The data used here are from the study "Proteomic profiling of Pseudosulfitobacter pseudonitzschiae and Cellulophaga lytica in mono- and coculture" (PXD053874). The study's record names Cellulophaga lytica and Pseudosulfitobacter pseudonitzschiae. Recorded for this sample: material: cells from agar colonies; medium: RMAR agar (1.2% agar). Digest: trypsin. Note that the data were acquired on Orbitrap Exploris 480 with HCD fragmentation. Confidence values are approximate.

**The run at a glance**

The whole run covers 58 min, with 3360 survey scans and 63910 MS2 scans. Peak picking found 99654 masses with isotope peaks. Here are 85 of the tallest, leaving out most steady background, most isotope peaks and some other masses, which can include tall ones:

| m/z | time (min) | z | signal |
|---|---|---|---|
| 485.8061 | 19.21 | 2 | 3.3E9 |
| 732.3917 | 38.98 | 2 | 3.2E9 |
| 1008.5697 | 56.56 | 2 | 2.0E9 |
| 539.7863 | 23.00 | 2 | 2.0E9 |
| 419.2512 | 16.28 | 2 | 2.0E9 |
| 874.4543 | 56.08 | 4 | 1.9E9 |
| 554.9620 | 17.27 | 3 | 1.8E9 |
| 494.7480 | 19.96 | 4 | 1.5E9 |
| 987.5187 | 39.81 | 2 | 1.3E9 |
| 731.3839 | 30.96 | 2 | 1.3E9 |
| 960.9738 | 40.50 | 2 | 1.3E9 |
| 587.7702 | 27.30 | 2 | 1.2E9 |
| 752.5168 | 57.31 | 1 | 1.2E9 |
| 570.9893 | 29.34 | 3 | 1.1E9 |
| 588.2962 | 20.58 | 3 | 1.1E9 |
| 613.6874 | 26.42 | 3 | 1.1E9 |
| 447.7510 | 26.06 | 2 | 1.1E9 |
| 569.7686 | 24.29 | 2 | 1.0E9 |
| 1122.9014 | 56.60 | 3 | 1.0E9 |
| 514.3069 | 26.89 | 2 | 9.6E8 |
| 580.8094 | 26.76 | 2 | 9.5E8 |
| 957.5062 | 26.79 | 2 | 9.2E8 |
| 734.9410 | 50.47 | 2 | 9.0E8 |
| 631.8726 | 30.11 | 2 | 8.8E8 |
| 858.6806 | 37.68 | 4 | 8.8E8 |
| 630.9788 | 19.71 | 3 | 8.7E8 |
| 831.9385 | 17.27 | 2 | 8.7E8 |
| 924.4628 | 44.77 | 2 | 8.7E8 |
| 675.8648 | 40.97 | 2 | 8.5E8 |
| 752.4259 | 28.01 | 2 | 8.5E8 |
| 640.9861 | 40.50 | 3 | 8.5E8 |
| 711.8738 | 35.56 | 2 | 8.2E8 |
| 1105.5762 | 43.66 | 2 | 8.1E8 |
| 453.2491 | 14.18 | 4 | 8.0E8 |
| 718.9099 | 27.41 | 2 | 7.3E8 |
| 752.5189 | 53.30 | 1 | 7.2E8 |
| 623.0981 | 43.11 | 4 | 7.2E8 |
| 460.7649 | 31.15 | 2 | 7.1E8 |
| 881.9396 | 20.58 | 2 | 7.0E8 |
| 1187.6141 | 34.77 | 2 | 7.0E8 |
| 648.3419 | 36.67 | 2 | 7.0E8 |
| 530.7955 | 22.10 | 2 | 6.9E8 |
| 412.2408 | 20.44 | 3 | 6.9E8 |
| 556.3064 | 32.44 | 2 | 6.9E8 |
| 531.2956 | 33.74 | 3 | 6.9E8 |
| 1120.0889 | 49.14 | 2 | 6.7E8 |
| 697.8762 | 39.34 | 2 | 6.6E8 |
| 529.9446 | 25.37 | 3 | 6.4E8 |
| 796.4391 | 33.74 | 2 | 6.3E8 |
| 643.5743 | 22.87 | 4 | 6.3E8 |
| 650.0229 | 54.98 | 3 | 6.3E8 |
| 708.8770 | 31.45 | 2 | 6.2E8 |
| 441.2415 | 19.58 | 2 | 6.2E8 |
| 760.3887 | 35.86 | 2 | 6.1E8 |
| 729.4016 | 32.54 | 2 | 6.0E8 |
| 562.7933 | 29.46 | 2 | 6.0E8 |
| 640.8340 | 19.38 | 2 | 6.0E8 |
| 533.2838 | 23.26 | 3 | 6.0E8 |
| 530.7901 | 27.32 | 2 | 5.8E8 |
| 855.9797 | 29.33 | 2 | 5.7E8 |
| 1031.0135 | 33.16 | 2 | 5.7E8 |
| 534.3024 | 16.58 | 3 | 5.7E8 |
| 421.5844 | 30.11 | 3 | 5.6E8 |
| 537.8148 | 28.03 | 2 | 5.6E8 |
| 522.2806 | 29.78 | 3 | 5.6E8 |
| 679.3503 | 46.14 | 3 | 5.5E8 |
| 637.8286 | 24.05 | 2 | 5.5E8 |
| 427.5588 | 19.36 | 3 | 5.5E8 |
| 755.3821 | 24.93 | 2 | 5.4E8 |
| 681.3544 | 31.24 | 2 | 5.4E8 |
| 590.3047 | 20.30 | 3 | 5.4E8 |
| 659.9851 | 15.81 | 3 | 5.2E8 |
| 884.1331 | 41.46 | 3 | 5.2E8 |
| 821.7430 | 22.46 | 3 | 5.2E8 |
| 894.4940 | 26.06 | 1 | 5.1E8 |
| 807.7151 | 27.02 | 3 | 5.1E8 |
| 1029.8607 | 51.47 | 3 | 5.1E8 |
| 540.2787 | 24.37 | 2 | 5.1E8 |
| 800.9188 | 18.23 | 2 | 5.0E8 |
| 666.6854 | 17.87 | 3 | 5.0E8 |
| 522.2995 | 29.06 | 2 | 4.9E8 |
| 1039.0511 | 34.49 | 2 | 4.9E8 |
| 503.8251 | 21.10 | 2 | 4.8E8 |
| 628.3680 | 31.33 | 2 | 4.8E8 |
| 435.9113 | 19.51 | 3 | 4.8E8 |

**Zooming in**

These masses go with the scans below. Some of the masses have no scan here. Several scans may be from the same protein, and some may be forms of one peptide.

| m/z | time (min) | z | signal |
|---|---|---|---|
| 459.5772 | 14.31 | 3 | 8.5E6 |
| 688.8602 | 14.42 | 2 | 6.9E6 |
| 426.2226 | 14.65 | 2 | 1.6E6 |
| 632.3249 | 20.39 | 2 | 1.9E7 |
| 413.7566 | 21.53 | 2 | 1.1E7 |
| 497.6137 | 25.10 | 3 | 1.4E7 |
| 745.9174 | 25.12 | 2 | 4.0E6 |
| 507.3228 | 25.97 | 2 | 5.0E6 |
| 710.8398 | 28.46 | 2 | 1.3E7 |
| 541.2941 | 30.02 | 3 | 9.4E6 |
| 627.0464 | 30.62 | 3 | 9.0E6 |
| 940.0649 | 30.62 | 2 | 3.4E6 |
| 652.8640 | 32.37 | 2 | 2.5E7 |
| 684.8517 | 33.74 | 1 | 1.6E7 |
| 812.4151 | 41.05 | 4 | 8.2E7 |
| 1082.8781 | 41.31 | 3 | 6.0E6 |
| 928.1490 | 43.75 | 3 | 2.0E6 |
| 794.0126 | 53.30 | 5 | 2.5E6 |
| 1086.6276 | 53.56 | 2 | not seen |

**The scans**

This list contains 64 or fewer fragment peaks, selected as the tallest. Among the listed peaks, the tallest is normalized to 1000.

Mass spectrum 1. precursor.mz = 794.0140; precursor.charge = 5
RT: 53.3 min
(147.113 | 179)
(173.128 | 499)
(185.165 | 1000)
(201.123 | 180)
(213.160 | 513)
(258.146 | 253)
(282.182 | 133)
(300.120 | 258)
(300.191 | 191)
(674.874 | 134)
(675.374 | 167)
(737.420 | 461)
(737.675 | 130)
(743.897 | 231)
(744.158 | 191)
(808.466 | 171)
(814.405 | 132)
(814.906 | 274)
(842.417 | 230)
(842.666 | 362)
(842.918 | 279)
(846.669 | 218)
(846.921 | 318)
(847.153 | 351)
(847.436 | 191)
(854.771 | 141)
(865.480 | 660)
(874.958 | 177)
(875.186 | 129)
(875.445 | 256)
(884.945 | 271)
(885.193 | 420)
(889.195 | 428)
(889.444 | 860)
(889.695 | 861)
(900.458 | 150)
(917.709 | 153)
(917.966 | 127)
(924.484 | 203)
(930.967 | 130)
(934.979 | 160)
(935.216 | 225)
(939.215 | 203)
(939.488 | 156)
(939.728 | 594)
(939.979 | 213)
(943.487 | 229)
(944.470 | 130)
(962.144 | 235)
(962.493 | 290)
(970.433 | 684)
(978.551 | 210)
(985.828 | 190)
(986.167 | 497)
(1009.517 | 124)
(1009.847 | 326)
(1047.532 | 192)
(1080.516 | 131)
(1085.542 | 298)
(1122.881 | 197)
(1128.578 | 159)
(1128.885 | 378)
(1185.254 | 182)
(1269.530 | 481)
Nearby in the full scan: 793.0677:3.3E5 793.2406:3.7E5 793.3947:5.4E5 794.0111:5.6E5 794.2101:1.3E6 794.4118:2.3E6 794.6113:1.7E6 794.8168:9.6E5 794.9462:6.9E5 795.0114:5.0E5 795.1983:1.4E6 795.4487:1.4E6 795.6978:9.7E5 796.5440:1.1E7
Best candidate: VISLGLENNAADAHALYNTLHDGIDFIFREGNPAGIK
Est. probability: 0.90
Protein: 4-hydroxy-tetrahydrodipicolinate synthase (dapA, F0RF94)
Labelled peaks: 147.113 -> y1 | 185.165 -> a2 | 213.160 -> b2 | 258.146 -> internal-SLG | 282.182 -> b3-H2O | 300.191 -> b3 | 674.874 -> y12++ | 675.374 -> y12++ 13C | 808.466 -> b8-H2O | 874.958 -> y16++ | 924.484 -> y9-NH3 | 934.979 -> y17-NH3++ | 943.487 -> y17++ | 962.144 -> y26+++ | 985.828 -> y27+++ | 986.167 -> y27+++ 13C | 1009.517 -> y28+++ | 1009.847 -> y28+++ 13C | 1047.532 -> y29+++ | 1085.542 -> y30+++ | 1185.254 -> y33+++

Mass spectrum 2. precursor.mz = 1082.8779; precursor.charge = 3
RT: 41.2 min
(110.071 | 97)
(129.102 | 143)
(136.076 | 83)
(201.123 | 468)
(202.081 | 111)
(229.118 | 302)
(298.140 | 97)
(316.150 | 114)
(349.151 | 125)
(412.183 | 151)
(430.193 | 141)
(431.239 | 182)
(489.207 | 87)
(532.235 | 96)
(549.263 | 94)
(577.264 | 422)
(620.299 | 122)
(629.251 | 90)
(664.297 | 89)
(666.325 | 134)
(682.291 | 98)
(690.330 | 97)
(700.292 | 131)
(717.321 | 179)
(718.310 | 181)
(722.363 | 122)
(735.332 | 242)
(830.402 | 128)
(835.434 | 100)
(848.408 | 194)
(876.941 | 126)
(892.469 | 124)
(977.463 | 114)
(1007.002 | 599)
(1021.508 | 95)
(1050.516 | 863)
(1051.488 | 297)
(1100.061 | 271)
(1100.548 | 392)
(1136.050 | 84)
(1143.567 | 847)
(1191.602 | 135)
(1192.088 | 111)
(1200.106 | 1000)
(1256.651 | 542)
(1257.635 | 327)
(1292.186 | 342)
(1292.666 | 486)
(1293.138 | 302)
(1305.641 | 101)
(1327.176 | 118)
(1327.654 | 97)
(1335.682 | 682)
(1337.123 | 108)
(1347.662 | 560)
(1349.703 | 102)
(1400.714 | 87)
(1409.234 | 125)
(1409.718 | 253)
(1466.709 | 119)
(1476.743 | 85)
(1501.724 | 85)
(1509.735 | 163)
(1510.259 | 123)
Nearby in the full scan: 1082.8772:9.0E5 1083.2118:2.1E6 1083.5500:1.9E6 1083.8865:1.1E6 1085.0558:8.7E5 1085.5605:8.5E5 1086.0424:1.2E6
Best candidate: DLSNFSAILSVSPYYNKPTQEGIYQHFK
Est. probability: 0.99
Protein: 4-hydroxy-tetrahydrodipicolinate synthase (dapA, F0RF94)
Labelled peaks: 110.071 -> imm. H | 129.102 -> y1-H2O | 136.076 -> imm. Y | 201.123 -> a2 | 202.081 -> internal-SN | 229.118 -> b2 | 298.140 -> b3-H2O | 316.150 -> b3 | 349.151 -> internal-SNF | 412.183 -> b4-H2O | 430.193 -> b4 | 431.239 -> y3 | 577.264 -> b5 | 664.297 -> b6 | 666.325 -> internal-PYYNK | 717.321 -> b7-H2O | 718.310 -> b7-NH3 | 722.363 -> y5 | 735.332 -> b7 | 830.402 -> b8-H2O | 835.434 -> y6 | 848.408 -> b8 | 876.941 -> y14++ | 892.469 -> y7 | 1007.002 -> y16++ | 1021.508 -> y8 | 1050.516 -> y17++ | 1100.061 -> y18++ | 1143.567 -> y19++ | 1191.602 -> y20-NH3++ | 1200.106 -> y20++ | 1256.651 -> y21++ | 1292.186 -> y22++ | 1327.176 -> y23-NH3++ | 1335.682 -> y23++ | 1347.662 -> y11 | 1400.714 -> y24-NH3++ | 1409.234 -> y24++ | 1476.743 -> b14-H2O | 1509.735 -> y26++

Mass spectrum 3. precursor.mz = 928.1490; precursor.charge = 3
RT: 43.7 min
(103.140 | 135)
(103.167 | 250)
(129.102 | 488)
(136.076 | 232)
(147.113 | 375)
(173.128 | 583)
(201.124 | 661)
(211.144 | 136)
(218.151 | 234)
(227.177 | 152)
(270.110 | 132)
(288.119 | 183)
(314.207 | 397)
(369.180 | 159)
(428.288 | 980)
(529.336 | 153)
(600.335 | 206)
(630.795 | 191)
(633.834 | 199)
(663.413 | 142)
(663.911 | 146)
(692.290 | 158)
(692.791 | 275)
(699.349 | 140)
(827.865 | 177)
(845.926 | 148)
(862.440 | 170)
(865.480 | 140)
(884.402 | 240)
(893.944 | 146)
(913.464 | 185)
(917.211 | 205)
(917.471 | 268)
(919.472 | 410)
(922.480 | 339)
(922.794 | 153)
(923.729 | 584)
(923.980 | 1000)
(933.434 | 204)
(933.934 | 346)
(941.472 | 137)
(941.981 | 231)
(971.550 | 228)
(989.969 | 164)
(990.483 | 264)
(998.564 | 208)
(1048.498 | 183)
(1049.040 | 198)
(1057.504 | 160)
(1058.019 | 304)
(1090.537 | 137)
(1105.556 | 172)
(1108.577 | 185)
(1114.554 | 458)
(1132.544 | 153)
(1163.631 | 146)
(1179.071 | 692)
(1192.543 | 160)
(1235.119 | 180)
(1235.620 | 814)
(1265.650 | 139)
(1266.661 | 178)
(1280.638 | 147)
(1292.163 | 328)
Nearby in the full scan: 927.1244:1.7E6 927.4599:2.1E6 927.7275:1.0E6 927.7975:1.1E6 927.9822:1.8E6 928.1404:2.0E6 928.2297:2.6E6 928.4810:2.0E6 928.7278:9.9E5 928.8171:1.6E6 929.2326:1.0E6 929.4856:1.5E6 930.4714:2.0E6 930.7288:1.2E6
Best candidate: SLILELNTIYKENKDEEIMDLMK
Est. probability: 0.50
Close rivals: none of these (0.50)
Protein: Uncharacterized protein (Celly_3167, F0REG9), if the peptide is right
Labelled peaks: 129.102 -> y1-H2O | 136.076 -> imm. Y | 147.113 -> y1 | 173.128 -> a2 | 201.124 -> b2 | 314.207 -> b3 | 922.480 -> precursor-NH3+++ | 1048.498 -> y17-H2O++ | 1057.504 -> y17++ | 1235.119 -> y20++

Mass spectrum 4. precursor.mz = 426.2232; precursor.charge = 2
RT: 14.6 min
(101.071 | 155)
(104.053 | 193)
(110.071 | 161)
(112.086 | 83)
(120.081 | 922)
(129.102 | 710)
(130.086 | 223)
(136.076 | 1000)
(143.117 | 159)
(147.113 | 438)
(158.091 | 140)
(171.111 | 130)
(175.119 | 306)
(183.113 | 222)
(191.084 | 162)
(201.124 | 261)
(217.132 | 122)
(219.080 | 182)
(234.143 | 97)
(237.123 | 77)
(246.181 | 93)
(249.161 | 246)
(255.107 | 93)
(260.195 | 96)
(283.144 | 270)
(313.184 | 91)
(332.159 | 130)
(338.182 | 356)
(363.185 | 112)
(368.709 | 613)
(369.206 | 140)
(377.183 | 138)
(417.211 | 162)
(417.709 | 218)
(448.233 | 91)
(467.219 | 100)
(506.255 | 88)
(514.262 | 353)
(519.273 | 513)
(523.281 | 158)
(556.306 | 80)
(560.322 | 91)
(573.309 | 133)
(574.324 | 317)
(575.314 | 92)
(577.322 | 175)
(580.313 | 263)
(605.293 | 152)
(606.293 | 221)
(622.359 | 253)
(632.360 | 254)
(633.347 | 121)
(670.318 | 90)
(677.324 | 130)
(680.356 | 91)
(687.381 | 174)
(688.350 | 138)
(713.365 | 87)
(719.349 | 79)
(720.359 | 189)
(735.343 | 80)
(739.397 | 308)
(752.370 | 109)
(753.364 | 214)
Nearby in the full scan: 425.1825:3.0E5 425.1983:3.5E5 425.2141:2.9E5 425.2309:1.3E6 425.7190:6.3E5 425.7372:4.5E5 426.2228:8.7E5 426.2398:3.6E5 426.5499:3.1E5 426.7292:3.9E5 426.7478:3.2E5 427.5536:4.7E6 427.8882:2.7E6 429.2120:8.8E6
Best candidate: NYVTQAR
Est. probability: 0.45
Close rivals: none of these (0.55)
Protein: histidine kinase (SUH3_01955, A0A073JJ75, Pseudosulfitobacter pseudonitzschiae), if the peptide is right
Labelled peaks: 101.071 -> imm. Q | 112.086 -> imm. R-NH3 | 136.076 -> imm. Y | 158.091 -> y1-NH3 | 175.119 -> y1 | 369.206 -> y6++ | 377.183 -> b3 | 417.211 -> precursor-H2O++ | 417.709 -> precursor-NH3++ | 574.324 -> y5 | 606.293 -> b5 | 677.324 -> b6 | 720.359 -> y6-NH3

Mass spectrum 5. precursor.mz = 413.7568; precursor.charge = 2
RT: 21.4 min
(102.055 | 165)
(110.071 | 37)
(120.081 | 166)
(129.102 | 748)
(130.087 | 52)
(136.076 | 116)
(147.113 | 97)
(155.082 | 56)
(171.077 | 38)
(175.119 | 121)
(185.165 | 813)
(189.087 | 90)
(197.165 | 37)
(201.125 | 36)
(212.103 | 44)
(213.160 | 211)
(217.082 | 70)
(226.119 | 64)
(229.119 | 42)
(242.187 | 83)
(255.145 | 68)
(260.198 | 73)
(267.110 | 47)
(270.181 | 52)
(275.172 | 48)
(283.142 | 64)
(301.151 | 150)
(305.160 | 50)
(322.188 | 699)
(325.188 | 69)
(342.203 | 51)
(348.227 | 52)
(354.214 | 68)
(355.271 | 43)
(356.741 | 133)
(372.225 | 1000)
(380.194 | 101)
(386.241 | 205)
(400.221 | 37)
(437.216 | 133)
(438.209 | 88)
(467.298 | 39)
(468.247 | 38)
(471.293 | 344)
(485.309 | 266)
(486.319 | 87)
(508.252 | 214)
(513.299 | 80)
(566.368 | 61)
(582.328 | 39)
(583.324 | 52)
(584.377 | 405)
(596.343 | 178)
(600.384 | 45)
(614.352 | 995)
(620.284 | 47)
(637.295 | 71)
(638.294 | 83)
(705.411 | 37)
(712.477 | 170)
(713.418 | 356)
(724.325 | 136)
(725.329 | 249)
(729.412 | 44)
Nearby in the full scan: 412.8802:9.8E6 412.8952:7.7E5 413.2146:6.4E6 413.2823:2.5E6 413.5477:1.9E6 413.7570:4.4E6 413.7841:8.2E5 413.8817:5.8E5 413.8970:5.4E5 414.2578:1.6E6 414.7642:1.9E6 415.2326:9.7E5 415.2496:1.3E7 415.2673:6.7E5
Best candidate: unassigned

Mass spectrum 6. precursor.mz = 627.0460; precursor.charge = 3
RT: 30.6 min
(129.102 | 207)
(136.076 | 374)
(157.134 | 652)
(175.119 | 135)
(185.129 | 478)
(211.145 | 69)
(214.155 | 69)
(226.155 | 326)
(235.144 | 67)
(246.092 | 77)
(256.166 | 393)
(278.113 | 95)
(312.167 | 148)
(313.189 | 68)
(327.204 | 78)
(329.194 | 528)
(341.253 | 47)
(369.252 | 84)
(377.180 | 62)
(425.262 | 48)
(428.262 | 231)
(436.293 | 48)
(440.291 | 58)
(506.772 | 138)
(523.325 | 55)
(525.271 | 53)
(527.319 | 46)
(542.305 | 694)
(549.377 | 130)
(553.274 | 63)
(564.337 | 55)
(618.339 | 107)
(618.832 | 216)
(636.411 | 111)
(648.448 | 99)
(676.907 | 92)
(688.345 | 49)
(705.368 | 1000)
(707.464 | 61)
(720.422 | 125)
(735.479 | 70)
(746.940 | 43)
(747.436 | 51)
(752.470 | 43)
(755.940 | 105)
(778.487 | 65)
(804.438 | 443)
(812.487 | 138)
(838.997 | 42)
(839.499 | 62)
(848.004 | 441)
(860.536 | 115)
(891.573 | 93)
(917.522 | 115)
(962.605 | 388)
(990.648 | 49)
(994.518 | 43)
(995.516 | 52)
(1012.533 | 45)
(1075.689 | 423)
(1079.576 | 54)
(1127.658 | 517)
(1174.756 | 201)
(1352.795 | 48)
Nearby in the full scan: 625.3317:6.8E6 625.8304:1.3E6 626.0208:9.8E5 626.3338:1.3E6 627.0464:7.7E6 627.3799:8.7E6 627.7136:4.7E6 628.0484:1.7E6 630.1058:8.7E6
Best candidate: AIALASPKPIIVYNVPGR
Est. probability: 0.99
Protein: 4-hydroxy-tetrahydrodipicolinate synthase (dapA, F0RF94)
Labelled peaks: 136.076 -> imm. Y | 157.134 -> a2 | 175.119 -> y1 | 185.129 -> b2 | 211.145 -> internal-PI | 226.155 -> internal-PK | 256.166 -> b3 | 278.113 -> internal-YN | 312.167 -> y3-NH3 | 313.189 -> internal-SPK | 329.194 -> y3 | 341.253 -> a4 | 369.252 -> b4 | 377.180 -> internal-VYN | 425.262 -> b9++ | 428.262 -> y4 | 436.293 -> internal-PKPI | 440.291 -> b5 | 527.319 -> b6 | 542.305 -> y5 | 549.377 -> internal-PKPII | 564.337 -> y10++ | 648.448 -> internal-PKPIIV | 676.907 -> y12++ | 688.345 -> y6-NH3 | 705.368 -> y6 | 720.422 -> y13++ | 746.940 -> y14-H2O++ | 747.436 -> y14-H2O++ 13C | 752.470 -> b8 | 755.940 -> y14++ | 804.438 -> y7 | 812.487 -> y15++ | 838.997 -> y16-H2O++ | 839.499 -> y16-H2O++ 13C | 848.004 -> y16++ | 917.522 -> y8 | 962.605 -> b10 | 1075.689 -> b11 | 1127.658 -> y10 | 1174.756 -> b12 | 1352.795 -> y12

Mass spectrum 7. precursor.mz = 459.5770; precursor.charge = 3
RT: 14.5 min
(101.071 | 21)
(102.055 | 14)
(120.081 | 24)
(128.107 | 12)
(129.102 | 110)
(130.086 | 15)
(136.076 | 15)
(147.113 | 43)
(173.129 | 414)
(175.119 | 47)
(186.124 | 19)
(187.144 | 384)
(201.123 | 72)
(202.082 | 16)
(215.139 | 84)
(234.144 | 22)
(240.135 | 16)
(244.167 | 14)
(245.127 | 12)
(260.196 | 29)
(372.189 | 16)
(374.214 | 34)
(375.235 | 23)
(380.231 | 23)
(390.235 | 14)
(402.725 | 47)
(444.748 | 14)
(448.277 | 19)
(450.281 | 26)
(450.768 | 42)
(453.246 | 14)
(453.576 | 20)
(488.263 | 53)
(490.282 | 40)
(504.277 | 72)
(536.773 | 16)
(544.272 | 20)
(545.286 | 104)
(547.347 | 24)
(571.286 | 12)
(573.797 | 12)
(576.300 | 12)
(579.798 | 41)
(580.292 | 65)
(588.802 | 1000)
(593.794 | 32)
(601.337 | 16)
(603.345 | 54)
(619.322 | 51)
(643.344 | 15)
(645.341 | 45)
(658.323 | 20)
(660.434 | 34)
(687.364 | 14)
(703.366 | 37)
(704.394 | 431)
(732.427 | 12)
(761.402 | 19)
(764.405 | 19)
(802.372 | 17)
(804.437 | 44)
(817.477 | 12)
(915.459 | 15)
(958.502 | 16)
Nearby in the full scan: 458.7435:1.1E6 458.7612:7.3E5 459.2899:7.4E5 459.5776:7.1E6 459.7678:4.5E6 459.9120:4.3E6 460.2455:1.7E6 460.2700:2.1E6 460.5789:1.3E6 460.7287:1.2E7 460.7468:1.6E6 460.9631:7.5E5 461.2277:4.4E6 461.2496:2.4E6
Best candidate: SLSNSERVEISR
Est. probability: 0.99
Protein: Uncharacterized protein (Celly_3167, F0REG9)
Labelled peaks: 102.055 -> imm. E | 173.129 -> a2 | 175.119 -> y1 | 201.123 -> b2 | 202.082 -> internal-SN | 245.127 -> y2-NH3 | 375.235 -> y3 | 380.231 -> y6++ | 444.748 -> y7++ | 453.576 -> precursor-H2O+++ | 488.263 -> y8++ | 504.277 -> y4 | 536.773 -> y9-NH3++ | 545.286 -> y9++ | 579.798 -> y10-H2O++ | 580.292 -> y10-NH3++ | 588.802 -> y10++ | 603.345 -> y5 | 645.341 -> y11++ | 958.502 -> y8-NH3

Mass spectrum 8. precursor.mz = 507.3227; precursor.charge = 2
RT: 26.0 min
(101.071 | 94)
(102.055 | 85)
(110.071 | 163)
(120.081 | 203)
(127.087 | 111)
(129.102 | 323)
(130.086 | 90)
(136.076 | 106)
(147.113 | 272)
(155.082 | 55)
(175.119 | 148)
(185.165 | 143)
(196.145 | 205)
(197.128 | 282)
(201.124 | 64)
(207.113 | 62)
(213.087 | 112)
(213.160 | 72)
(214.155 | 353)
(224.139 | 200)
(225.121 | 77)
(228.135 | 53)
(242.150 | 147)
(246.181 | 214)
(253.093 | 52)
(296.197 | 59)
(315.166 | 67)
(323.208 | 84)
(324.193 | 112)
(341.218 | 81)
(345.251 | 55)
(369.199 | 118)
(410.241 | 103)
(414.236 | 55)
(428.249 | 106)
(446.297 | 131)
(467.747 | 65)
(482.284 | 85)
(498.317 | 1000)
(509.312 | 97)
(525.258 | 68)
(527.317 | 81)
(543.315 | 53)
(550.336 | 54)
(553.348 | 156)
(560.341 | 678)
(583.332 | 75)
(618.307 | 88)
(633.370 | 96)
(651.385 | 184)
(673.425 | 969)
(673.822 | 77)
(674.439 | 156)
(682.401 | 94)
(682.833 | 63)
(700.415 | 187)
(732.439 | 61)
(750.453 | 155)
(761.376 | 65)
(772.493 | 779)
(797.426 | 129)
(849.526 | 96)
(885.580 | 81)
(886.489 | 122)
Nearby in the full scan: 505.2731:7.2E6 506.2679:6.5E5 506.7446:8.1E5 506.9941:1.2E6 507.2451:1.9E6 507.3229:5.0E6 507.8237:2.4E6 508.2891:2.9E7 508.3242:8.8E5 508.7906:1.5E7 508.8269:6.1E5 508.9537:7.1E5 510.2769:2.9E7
Best candidate: QLVINTVVK
Est. probability: 0.99
Protein: 4-hydroxy-tetrahydrodipicolinate synthase (dapA, F0RF94)
Labelled peaks: 101.071 -> a1 | 129.102 -> y1-H2O | 130.086 -> y1-NH3 | 147.113 -> y1 | 185.165 -> internal-LV-CO | 201.124 -> internal-TV | 213.160 -> internal-LV | 214.155 -> a2 | 224.139 -> b2-H2O | 225.121 -> b2-NH3 | 228.135 -> internal-IN | 242.150 -> b2 | 246.181 -> y2 | 315.166 -> internal-NTV | 323.208 -> b3-H2O | 324.193 -> b3-NH3 | 341.218 -> b3 | 345.251 -> y3 | 414.236 -> internal-NTVV | 428.249 -> internal-VINT | 446.297 -> y4 | 498.317 -> precursor-H2O++ | 543.315 -> y5-NH3 | 550.336 -> b5-H2O | 560.341 -> y5 | 651.385 -> b6-H2O | 673.425 -> y6 | 750.453 -> b7-H2O | 772.493 -> y7 | 849.526 -> b8-H2O | 885.580 -> y8

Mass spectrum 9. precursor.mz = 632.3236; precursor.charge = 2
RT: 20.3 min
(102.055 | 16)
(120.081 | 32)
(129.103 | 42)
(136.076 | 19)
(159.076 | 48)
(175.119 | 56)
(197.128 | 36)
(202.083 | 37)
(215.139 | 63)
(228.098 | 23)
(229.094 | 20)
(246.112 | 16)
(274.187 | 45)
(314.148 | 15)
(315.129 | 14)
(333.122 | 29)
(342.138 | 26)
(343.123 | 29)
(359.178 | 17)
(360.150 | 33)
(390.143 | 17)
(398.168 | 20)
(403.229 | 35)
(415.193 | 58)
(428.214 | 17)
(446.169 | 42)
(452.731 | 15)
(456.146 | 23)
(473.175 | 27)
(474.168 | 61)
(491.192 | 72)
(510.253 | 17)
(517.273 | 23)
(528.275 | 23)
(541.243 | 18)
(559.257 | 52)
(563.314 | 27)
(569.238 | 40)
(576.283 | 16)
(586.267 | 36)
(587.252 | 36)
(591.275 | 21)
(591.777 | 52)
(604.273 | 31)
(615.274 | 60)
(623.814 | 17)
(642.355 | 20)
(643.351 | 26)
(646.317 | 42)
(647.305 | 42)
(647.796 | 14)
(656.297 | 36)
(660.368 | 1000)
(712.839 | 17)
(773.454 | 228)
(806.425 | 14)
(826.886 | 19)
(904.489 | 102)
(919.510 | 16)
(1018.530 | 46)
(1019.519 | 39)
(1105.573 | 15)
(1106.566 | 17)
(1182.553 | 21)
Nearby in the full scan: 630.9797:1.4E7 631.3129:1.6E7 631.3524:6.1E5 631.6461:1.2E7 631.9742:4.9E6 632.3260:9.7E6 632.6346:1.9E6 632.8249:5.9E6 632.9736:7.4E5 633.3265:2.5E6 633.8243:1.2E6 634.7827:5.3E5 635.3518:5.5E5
Best candidate: TGSNMLPSTTVR
Est. probability: 0.99
Protein: 4-hydroxy-tetrahydrodipicolinate synthase (dapA, F0RF94)
Labelled peaks: 159.076 -> b2 | 175.119 -> y1 | 202.083 -> internal-SN | 228.098 -> b3-H2O | 246.112 -> b3 | 274.187 -> y2 | 333.122 -> internal-SNM | 342.138 -> b4-H2O | 343.123 -> b4-NH3 | 359.178 -> internal-NML | 360.150 -> b4 | 390.143 -> internal-GSNM | 473.175 -> b5-H2O | 474.168 -> b5-NH3 | 491.192 -> b5 | 563.314 -> y5 | 576.283 -> a6 | 586.267 -> b6-H2O | 587.252 -> b6-NH3 | 604.273 -> b6 | 623.814 -> precursor-NH3++ | 642.355 -> y6-H2O | 643.351 -> y6-NH3 | 660.368 -> y6 | 773.454 -> y7 | 904.489 -> y8 | 1018.530 -> y9 | 1105.573 -> y10

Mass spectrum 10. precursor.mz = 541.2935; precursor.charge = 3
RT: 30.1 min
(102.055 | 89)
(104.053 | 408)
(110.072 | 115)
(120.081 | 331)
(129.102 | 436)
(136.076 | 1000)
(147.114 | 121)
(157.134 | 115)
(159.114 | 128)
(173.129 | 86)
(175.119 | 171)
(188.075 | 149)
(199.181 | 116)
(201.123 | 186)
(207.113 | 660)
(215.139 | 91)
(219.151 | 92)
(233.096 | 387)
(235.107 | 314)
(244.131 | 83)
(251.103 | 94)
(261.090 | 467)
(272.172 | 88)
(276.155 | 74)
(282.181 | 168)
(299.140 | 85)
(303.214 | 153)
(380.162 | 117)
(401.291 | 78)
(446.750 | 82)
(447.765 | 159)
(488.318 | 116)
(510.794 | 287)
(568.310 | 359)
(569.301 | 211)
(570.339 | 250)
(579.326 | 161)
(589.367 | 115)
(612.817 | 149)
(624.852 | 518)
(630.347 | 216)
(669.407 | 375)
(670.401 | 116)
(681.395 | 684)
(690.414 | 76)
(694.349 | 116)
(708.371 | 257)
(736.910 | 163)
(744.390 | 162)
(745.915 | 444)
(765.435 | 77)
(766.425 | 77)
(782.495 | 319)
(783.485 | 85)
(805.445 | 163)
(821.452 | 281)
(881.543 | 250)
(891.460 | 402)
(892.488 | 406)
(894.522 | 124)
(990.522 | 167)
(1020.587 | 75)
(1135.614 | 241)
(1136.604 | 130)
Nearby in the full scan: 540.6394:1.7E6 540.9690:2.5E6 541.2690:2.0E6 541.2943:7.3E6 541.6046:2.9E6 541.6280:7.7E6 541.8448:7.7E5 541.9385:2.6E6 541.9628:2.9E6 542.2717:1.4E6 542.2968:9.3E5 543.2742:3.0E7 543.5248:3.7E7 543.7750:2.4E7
Best candidate: MEIIDKALEFEKR
Est. probability: 0.99
Protein: Uncharacterized protein (Celly_3167, F0REG9)
Labelled peaks: 102.055 -> imm. E | 104.053 -> imm. M | 120.081 -> imm. F | 175.119 -> y1 | 233.096 -> a2 | 244.131 -> internal-DK | 261.090 -> b2 | 303.214 -> y2 | 446.750 -> y7++ | 510.794 -> y8++ | 568.310 -> y9++ | 579.326 -> y4 | 624.852 -> y10++ | 681.395 -> y11++ | 708.371 -> y5 | 736.910 -> y12-H2O++ | 745.915 -> y12++ | 821.452 -> y6 | 892.488 -> y7 | 1020.587 -> y8 | 1135.614 -> y9

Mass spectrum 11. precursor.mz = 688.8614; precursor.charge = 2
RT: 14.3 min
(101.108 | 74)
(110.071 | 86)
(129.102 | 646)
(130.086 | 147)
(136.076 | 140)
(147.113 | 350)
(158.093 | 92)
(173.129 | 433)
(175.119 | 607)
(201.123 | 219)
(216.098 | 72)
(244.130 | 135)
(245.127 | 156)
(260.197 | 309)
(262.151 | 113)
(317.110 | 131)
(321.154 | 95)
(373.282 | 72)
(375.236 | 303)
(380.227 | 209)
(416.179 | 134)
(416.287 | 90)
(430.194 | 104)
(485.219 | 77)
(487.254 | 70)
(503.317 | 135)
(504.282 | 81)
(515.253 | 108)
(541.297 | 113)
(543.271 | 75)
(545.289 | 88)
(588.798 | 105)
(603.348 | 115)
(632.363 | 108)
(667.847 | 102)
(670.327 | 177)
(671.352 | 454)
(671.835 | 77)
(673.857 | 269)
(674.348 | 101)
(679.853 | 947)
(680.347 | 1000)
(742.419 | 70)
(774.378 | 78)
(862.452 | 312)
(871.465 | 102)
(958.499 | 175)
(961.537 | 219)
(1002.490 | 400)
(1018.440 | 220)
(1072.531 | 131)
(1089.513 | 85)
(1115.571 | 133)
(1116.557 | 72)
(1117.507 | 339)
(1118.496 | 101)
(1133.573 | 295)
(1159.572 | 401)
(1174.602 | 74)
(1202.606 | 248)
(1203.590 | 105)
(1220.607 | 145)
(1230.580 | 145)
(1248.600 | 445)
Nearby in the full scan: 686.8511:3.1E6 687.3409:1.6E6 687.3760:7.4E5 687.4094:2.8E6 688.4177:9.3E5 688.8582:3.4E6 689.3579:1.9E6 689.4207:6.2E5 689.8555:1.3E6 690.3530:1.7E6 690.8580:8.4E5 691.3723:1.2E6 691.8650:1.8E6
The same neutral mass as scan 7, in a different charge state and at about the same time. Shared peaks include that scan's b2, y1, y3, y4, y5, y6++, y9++ and y10++.
Best candidate: SLSNSERVEISR
Est. probability: 0.99
Protein: Uncharacterized protein (Celly_3167, F0REG9)
Labelled peaks: 158.093 -> y1-NH3 | 173.129 -> a2 | 175.119 -> y1 | 201.123 -> b2 | 245.127 -> y2-NH3 | 262.151 -> y2 | 375.236 -> y3 | 380.227 -> y6++ | 487.254 -> y4-NH3 | 504.282 -> y4 | 545.289 -> y9++ | 588.798 -> y10++ | 603.348 -> y5 | 679.853 -> precursor-H2O++ | 680.347 -> precursor-NH3++ | 742.419 -> y6-NH3 | 774.378 -> b7 | 871.465 -> y7-NH3 | 958.499 -> y8-NH3 | 1002.490 -> b9 | 1072.531 -> y9-NH3 | 1115.571 -> b10 | 1159.572 -> y10-NH3 | 1202.606 -> b11

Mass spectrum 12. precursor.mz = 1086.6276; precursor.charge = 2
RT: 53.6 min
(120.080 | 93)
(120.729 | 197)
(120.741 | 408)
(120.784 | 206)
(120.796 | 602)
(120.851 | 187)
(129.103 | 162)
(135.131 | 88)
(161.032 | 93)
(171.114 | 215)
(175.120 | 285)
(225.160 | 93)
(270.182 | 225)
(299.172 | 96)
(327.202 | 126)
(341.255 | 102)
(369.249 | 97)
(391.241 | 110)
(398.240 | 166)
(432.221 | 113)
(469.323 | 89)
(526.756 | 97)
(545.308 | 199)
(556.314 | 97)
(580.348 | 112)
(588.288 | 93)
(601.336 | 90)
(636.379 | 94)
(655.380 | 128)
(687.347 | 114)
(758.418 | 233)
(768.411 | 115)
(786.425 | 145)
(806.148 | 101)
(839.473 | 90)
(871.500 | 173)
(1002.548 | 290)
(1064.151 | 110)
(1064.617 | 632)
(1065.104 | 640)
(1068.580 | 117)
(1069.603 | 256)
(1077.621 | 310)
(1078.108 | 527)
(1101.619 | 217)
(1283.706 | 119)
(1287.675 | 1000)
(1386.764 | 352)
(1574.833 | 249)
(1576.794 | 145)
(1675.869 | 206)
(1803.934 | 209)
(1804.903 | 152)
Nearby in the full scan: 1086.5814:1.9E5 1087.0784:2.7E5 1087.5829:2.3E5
Best candidate: no reliable match
Some peaks fit a peptide that may have been co-isolated: VAVVGATGMVGEVMLNVLQER [z=2] - 171.114 -> b2 | 175.120 -> y1 | 270.182 -> b3 | 369.249 -> b4 | 432.221 -> y3 | 545.308 -> y4 | 655.380 -> b8 | 758.418 -> y6 | 871.500 -> y7 | 1287.675 -> y11

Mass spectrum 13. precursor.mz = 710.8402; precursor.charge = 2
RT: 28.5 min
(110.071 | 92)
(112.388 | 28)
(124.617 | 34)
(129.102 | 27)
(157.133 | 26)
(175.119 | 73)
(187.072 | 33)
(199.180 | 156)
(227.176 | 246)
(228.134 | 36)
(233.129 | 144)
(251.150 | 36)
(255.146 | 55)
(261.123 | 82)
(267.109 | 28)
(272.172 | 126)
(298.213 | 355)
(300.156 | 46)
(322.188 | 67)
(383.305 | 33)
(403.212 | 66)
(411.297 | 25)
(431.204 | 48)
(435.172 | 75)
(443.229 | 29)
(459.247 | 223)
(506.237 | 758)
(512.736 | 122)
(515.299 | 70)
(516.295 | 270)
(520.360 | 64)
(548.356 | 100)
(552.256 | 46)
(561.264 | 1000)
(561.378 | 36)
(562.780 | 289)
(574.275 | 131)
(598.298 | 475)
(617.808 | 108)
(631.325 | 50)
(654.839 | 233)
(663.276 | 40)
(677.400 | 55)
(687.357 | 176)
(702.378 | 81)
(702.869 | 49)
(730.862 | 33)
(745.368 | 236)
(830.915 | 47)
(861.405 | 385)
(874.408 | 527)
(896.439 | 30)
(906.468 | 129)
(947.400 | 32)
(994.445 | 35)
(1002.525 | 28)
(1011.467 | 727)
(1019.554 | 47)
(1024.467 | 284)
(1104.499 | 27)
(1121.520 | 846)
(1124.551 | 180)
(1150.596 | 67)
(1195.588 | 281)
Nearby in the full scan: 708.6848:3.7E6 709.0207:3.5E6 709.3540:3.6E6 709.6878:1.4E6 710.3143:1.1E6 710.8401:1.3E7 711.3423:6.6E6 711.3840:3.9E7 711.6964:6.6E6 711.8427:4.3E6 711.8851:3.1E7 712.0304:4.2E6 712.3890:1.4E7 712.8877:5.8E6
Best candidate: no peptide assigned
Some peaks fit a peptide that may have been co-isolated: LLALHENDLMPR [z=2] - 175.119 -> y1 | 227.176 -> b2 | 272.172 -> y2 | 298.213 -> b3 | 403.212 -> y3 | 411.297 -> b4 | 516.295 -> y4 | 548.356 -> b5 | 631.325 -> y5 | 677.400 -> b6 | 745.368 -> y6 | 874.408 -> y7 | 906.468 -> b8 | 1011.467 -> y8 | 1019.554 -> b9 | 1124.551 -> y9 | 1150.596 -> b10 | 1195.588 -> y10

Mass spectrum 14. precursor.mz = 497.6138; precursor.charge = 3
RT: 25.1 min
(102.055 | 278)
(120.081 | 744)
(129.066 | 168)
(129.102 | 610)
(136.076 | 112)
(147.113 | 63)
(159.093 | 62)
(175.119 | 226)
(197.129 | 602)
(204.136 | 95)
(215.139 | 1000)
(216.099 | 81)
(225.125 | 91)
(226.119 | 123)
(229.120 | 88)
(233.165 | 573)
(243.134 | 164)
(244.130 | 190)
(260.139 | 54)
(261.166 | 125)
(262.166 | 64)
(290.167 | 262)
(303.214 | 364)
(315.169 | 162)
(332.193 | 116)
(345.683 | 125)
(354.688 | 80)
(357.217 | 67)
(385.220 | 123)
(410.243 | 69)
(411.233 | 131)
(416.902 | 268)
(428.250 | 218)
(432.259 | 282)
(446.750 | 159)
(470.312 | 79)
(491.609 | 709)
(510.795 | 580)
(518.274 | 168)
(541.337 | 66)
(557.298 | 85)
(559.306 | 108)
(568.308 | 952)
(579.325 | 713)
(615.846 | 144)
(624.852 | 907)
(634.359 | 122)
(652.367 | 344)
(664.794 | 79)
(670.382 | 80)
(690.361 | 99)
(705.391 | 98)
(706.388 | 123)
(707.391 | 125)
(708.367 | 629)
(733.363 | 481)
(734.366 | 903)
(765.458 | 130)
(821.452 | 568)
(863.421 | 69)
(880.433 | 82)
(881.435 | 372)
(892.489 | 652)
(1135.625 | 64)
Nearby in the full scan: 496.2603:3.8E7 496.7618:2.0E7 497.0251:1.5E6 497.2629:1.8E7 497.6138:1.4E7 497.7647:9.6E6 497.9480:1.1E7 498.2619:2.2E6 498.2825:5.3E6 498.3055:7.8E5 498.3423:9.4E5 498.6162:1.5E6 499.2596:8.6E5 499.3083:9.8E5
Against scan 10, this peptide measures about 131.04 Da lighter. The peaks in common include that scan's y4, y5, y6, y7, y7++, y8++, y9++ and y10++.
Best candidate: EIIDKALEFEKR
Est. probability: 0.99
Protein: Uncharacterized protein (Celly_3167, F0REG9)
Labelled peaks: 102.055 -> a1 | 120.081 -> imm. F | 175.119 -> y1 | 215.139 -> a2 | 225.125 -> b2-H2O | 229.120 -> internal-ID | 243.134 -> b2 | 244.130 -> internal-DK | 290.167 -> y4++ | 303.214 -> y2 | 315.169 -> internal-DKA | 345.683 -> y5-H2O++ | 354.688 -> y5++ | 357.217 -> internal-IDK | 411.233 -> y6++ | 416.902 -> y10+++ | 428.250 -> internal-IDKA | 432.259 -> y3 | 446.750 -> y7++ | 491.609 -> precursor-H2O+++ | 510.795 -> y8++ | 559.306 -> y9-H2O++ | 568.308 -> y9++ | 579.325 -> y4 | 615.846 -> y10-H2O++ | 624.852 -> y10++ | 652.367 -> b6-H2O | 670.382 -> b6 | 690.361 -> y5-H2O | 708.367 -> y5 | 765.458 -> b7-H2O | 821.452 -> y6 | 892.489 -> y7

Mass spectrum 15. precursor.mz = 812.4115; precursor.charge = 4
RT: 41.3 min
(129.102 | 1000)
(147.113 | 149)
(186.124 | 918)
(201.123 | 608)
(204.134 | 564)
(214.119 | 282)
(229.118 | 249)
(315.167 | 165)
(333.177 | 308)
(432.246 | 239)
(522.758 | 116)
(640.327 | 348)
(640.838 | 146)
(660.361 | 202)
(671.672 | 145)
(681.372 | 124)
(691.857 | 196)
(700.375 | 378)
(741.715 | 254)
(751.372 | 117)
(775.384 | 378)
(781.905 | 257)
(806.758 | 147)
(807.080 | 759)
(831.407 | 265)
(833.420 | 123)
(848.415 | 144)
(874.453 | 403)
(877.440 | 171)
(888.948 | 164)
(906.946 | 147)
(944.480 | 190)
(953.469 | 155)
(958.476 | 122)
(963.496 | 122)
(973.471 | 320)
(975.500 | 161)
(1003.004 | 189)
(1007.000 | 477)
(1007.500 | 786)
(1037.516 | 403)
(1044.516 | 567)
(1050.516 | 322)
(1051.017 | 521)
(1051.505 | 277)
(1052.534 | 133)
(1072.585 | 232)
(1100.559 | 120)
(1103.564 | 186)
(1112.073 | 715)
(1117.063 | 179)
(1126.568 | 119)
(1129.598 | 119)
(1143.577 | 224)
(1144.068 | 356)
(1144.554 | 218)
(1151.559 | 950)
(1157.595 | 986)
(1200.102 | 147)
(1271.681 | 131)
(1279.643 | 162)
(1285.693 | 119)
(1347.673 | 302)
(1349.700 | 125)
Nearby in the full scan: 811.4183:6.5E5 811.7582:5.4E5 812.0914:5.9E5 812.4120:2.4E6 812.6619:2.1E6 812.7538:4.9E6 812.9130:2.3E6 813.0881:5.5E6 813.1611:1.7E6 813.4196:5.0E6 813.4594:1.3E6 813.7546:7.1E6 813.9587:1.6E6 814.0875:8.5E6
Same neutral mass as scan 2, in a different charge state and at about the same time. The peaks in common include scan 2's b2, b8, y11, y16++, y17++, y19++ and y20++.
Best candidate: DLSNFSAILSVSPYYNKPTQEGIYQHFK
Est. probability: 0.90
Protein: 4-hydroxy-tetrahydrodipicolinate synthase (dapA, F0RF94)
Labelled peaks: 129.102 -> y1-H2O | 147.113 -> y1 | 201.123 -> a2 | 229.118 -> b2 | 671.672 -> y16+++ | 848.415 -> b8 | 944.480 -> b9-NH3 | 958.476 -> y15++ | 1007.000 -> y16++ | 1007.500 -> y16++ 13C | 1044.516 -> y27+++ | 1050.516 -> y17++ | 1051.017 -> y17++ 13C | 1129.598 -> b11-H2O | 1143.577 -> y19++ | 1144.068 -> y19++ 13C | 1200.102 -> y20++ | 1347.673 -> y11

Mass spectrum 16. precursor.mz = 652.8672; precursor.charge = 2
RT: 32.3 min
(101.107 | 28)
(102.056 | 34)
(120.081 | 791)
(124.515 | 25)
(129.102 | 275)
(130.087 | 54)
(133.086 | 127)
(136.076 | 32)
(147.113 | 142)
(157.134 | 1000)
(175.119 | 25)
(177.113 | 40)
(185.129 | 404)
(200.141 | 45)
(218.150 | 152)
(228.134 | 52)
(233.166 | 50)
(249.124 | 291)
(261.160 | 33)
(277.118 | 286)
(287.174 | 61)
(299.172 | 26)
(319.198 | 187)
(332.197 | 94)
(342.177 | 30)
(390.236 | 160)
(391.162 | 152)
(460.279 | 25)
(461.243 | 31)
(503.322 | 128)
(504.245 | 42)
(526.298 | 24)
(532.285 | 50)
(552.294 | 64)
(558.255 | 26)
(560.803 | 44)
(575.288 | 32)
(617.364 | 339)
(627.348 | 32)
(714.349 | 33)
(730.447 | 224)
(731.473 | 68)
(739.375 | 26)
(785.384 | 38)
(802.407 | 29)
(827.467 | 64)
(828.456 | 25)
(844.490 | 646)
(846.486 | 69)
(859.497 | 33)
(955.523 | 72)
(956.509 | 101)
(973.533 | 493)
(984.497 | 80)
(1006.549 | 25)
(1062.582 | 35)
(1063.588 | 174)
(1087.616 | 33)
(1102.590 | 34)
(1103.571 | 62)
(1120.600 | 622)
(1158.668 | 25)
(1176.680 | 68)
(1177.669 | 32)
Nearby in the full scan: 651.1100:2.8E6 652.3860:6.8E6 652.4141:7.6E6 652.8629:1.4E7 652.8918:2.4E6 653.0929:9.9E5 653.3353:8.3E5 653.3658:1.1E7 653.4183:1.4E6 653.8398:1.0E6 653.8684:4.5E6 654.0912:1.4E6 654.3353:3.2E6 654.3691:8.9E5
Best candidate: AIFENLNLATAK
Est. probability: 0.99
Protein: 4-hydroxy-tetrahydrodipicolinate synthase (dapA, F0RF94)
Labelled peaks: 101.107 -> imm. K | 102.056 -> imm. E | 120.081 -> imm. F | 129.102 -> y1-H2O | 130.087 -> y1-NH3 | 147.113 -> y1 | 157.134 -> a2 | 185.129 -> b2 | 200.141 -> y2-H2O | 218.150 -> y2 | 228.134 -> internal-NL | 233.166 -> internal-IF-CO | 249.124 -> internal-FE-CO | 261.160 -> internal-IF | 277.118 -> internal-FE | 299.172 -> internal-NLA | 319.198 -> y3 | 332.197 -> b3 | 342.177 -> internal-NLN | 390.236 -> y4 | 391.162 -> internal-FEN | 461.243 -> b4 | 503.322 -> y5 | 504.245 -> internal-IFEN | 552.294 -> y10-NH3++ | 558.255 -> b5-NH3 | 560.803 -> y10++ | 575.288 -> b5 | 617.364 -> y6 | 730.447 -> y7 | 785.384 -> b7-NH3 | 802.407 -> b7 | 827.467 -> y8-NH3 | 844.490 -> y8 | 955.523 -> y9-H2O | 956.509 -> y9-NH3 | 973.533 -> y9 | 1102.590 -> y10-H2O | 1103.571 -> y10-NH3 | 1120.600 -> y10

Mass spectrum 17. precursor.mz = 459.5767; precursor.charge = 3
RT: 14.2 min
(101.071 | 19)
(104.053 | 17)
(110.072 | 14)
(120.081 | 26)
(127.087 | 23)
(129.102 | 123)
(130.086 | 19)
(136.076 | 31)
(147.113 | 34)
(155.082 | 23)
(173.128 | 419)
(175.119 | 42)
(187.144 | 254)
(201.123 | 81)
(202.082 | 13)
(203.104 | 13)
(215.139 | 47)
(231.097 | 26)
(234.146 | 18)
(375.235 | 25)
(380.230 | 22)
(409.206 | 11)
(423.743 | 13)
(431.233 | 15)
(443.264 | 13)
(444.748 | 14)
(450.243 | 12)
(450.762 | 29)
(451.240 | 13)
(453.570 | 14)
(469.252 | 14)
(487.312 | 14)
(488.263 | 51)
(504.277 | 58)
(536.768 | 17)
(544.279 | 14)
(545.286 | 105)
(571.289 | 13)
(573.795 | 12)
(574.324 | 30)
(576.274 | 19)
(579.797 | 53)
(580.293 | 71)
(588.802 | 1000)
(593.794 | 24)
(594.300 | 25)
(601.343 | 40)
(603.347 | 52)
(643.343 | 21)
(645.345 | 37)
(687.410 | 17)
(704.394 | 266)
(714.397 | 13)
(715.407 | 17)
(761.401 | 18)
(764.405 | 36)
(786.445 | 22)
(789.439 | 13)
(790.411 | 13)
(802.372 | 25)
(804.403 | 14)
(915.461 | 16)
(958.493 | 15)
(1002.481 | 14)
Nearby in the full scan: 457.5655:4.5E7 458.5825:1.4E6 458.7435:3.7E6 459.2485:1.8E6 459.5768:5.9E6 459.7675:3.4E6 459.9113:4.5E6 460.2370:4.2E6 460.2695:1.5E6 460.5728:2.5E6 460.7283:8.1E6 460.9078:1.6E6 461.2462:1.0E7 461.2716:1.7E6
The same neutral mass as scan 11, at another charge and at about the same time. The peaks in common include scan 11's b9, y1, y3, y4, y5, y6++, y9++ and y10++.
Best candidate: SLSNSERVEISR
Est. probability: 0.99
Protein: Uncharacterized protein (Celly_3167, F0REG9)
Labelled peaks: 173.128 -> a2 | 175.119 -> y1 | 201.123 -> b2 | 202.082 -> internal-SN | 375.235 -> y3 | 380.230 -> y6++ | 444.748 -> y7++ | 453.570 -> precursor-H2O+++ | 488.263 -> y8++ | 504.277 -> y4 | 536.768 -> y9-NH3++ | 545.286 -> y9++ | 579.797 -> y10-H2O++ | 580.293 -> y10-NH3++ | 588.802 -> y10++ | 603.347 -> y5 | 645.345 -> y11++ | 958.493 -> y8-NH3 | 1002.481 -> b9

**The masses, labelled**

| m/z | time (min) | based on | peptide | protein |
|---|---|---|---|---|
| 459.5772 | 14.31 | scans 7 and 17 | SLSNSERVEISR | Uncharacterized protein (F0REG9) |
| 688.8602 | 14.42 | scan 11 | SLSNSERVEISR | Uncharacterized protein (F0REG9) |
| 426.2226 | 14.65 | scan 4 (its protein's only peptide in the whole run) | NYVTQAR (only a guess) | histidine kinase (A0A073JJ75), if the peptide is right (rests on one peptide) |
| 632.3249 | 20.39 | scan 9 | TGSNMLPSTTVR | dapA |
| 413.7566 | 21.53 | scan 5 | not assigned | - |
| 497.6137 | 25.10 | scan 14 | EIIDKALEFEKR | Uncharacterized protein (F0REG9) |
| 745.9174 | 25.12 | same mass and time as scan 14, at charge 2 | EIIDKALEFEKR | Uncharacterized protein (F0REG9) |
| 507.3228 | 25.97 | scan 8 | QLVINTVVK | dapA |
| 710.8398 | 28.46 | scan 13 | not assigned | - |
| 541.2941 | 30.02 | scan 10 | MEIIDKALEFEKR | Uncharacterized protein (F0REG9) |
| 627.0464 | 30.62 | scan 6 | AIALASPKPIIVYNVPGR | dapA |
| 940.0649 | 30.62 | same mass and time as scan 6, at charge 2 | AIALASPKPIIVYNVPGR | dapA |
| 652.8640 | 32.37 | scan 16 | AIFENLNLATAK | dapA |
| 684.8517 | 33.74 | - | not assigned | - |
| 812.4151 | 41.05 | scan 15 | DLSNFSAILSVSPYYNKPTQEGIYQHFK | dapA |
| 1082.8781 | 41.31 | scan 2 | DLSNFSAILSVSPYYNKPTQEGIYQHFK | dapA |
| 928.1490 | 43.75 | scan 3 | SLILELNTIYKENKDEEIMDLMK (only a guess) | Uncharacterized protein (F0REG9), if the peptide is right |
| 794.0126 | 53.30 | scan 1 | VISLGLENNAADAHALYNTLHDGIDFIFREGNPAGIK | dapA |
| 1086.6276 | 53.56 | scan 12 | not assigned | - |

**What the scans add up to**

- Scans 1, 2, 6, 8, 9, 15 and 16: 6 peptides of 4-hydroxy-tetrahydrodipicolinate synthase (dapA, F0RF94). These scans cover residues 59-67, 95-152 and 220-268 of its 296 residues.
- Scans 7, 10, 11, 14 and 17: 3 peptides of Uncharacterized protein (Celly_3167, F0REG9). These scans cover residues 1-13 and 17-28 of its 73 residues. Scan 3 may belong here too.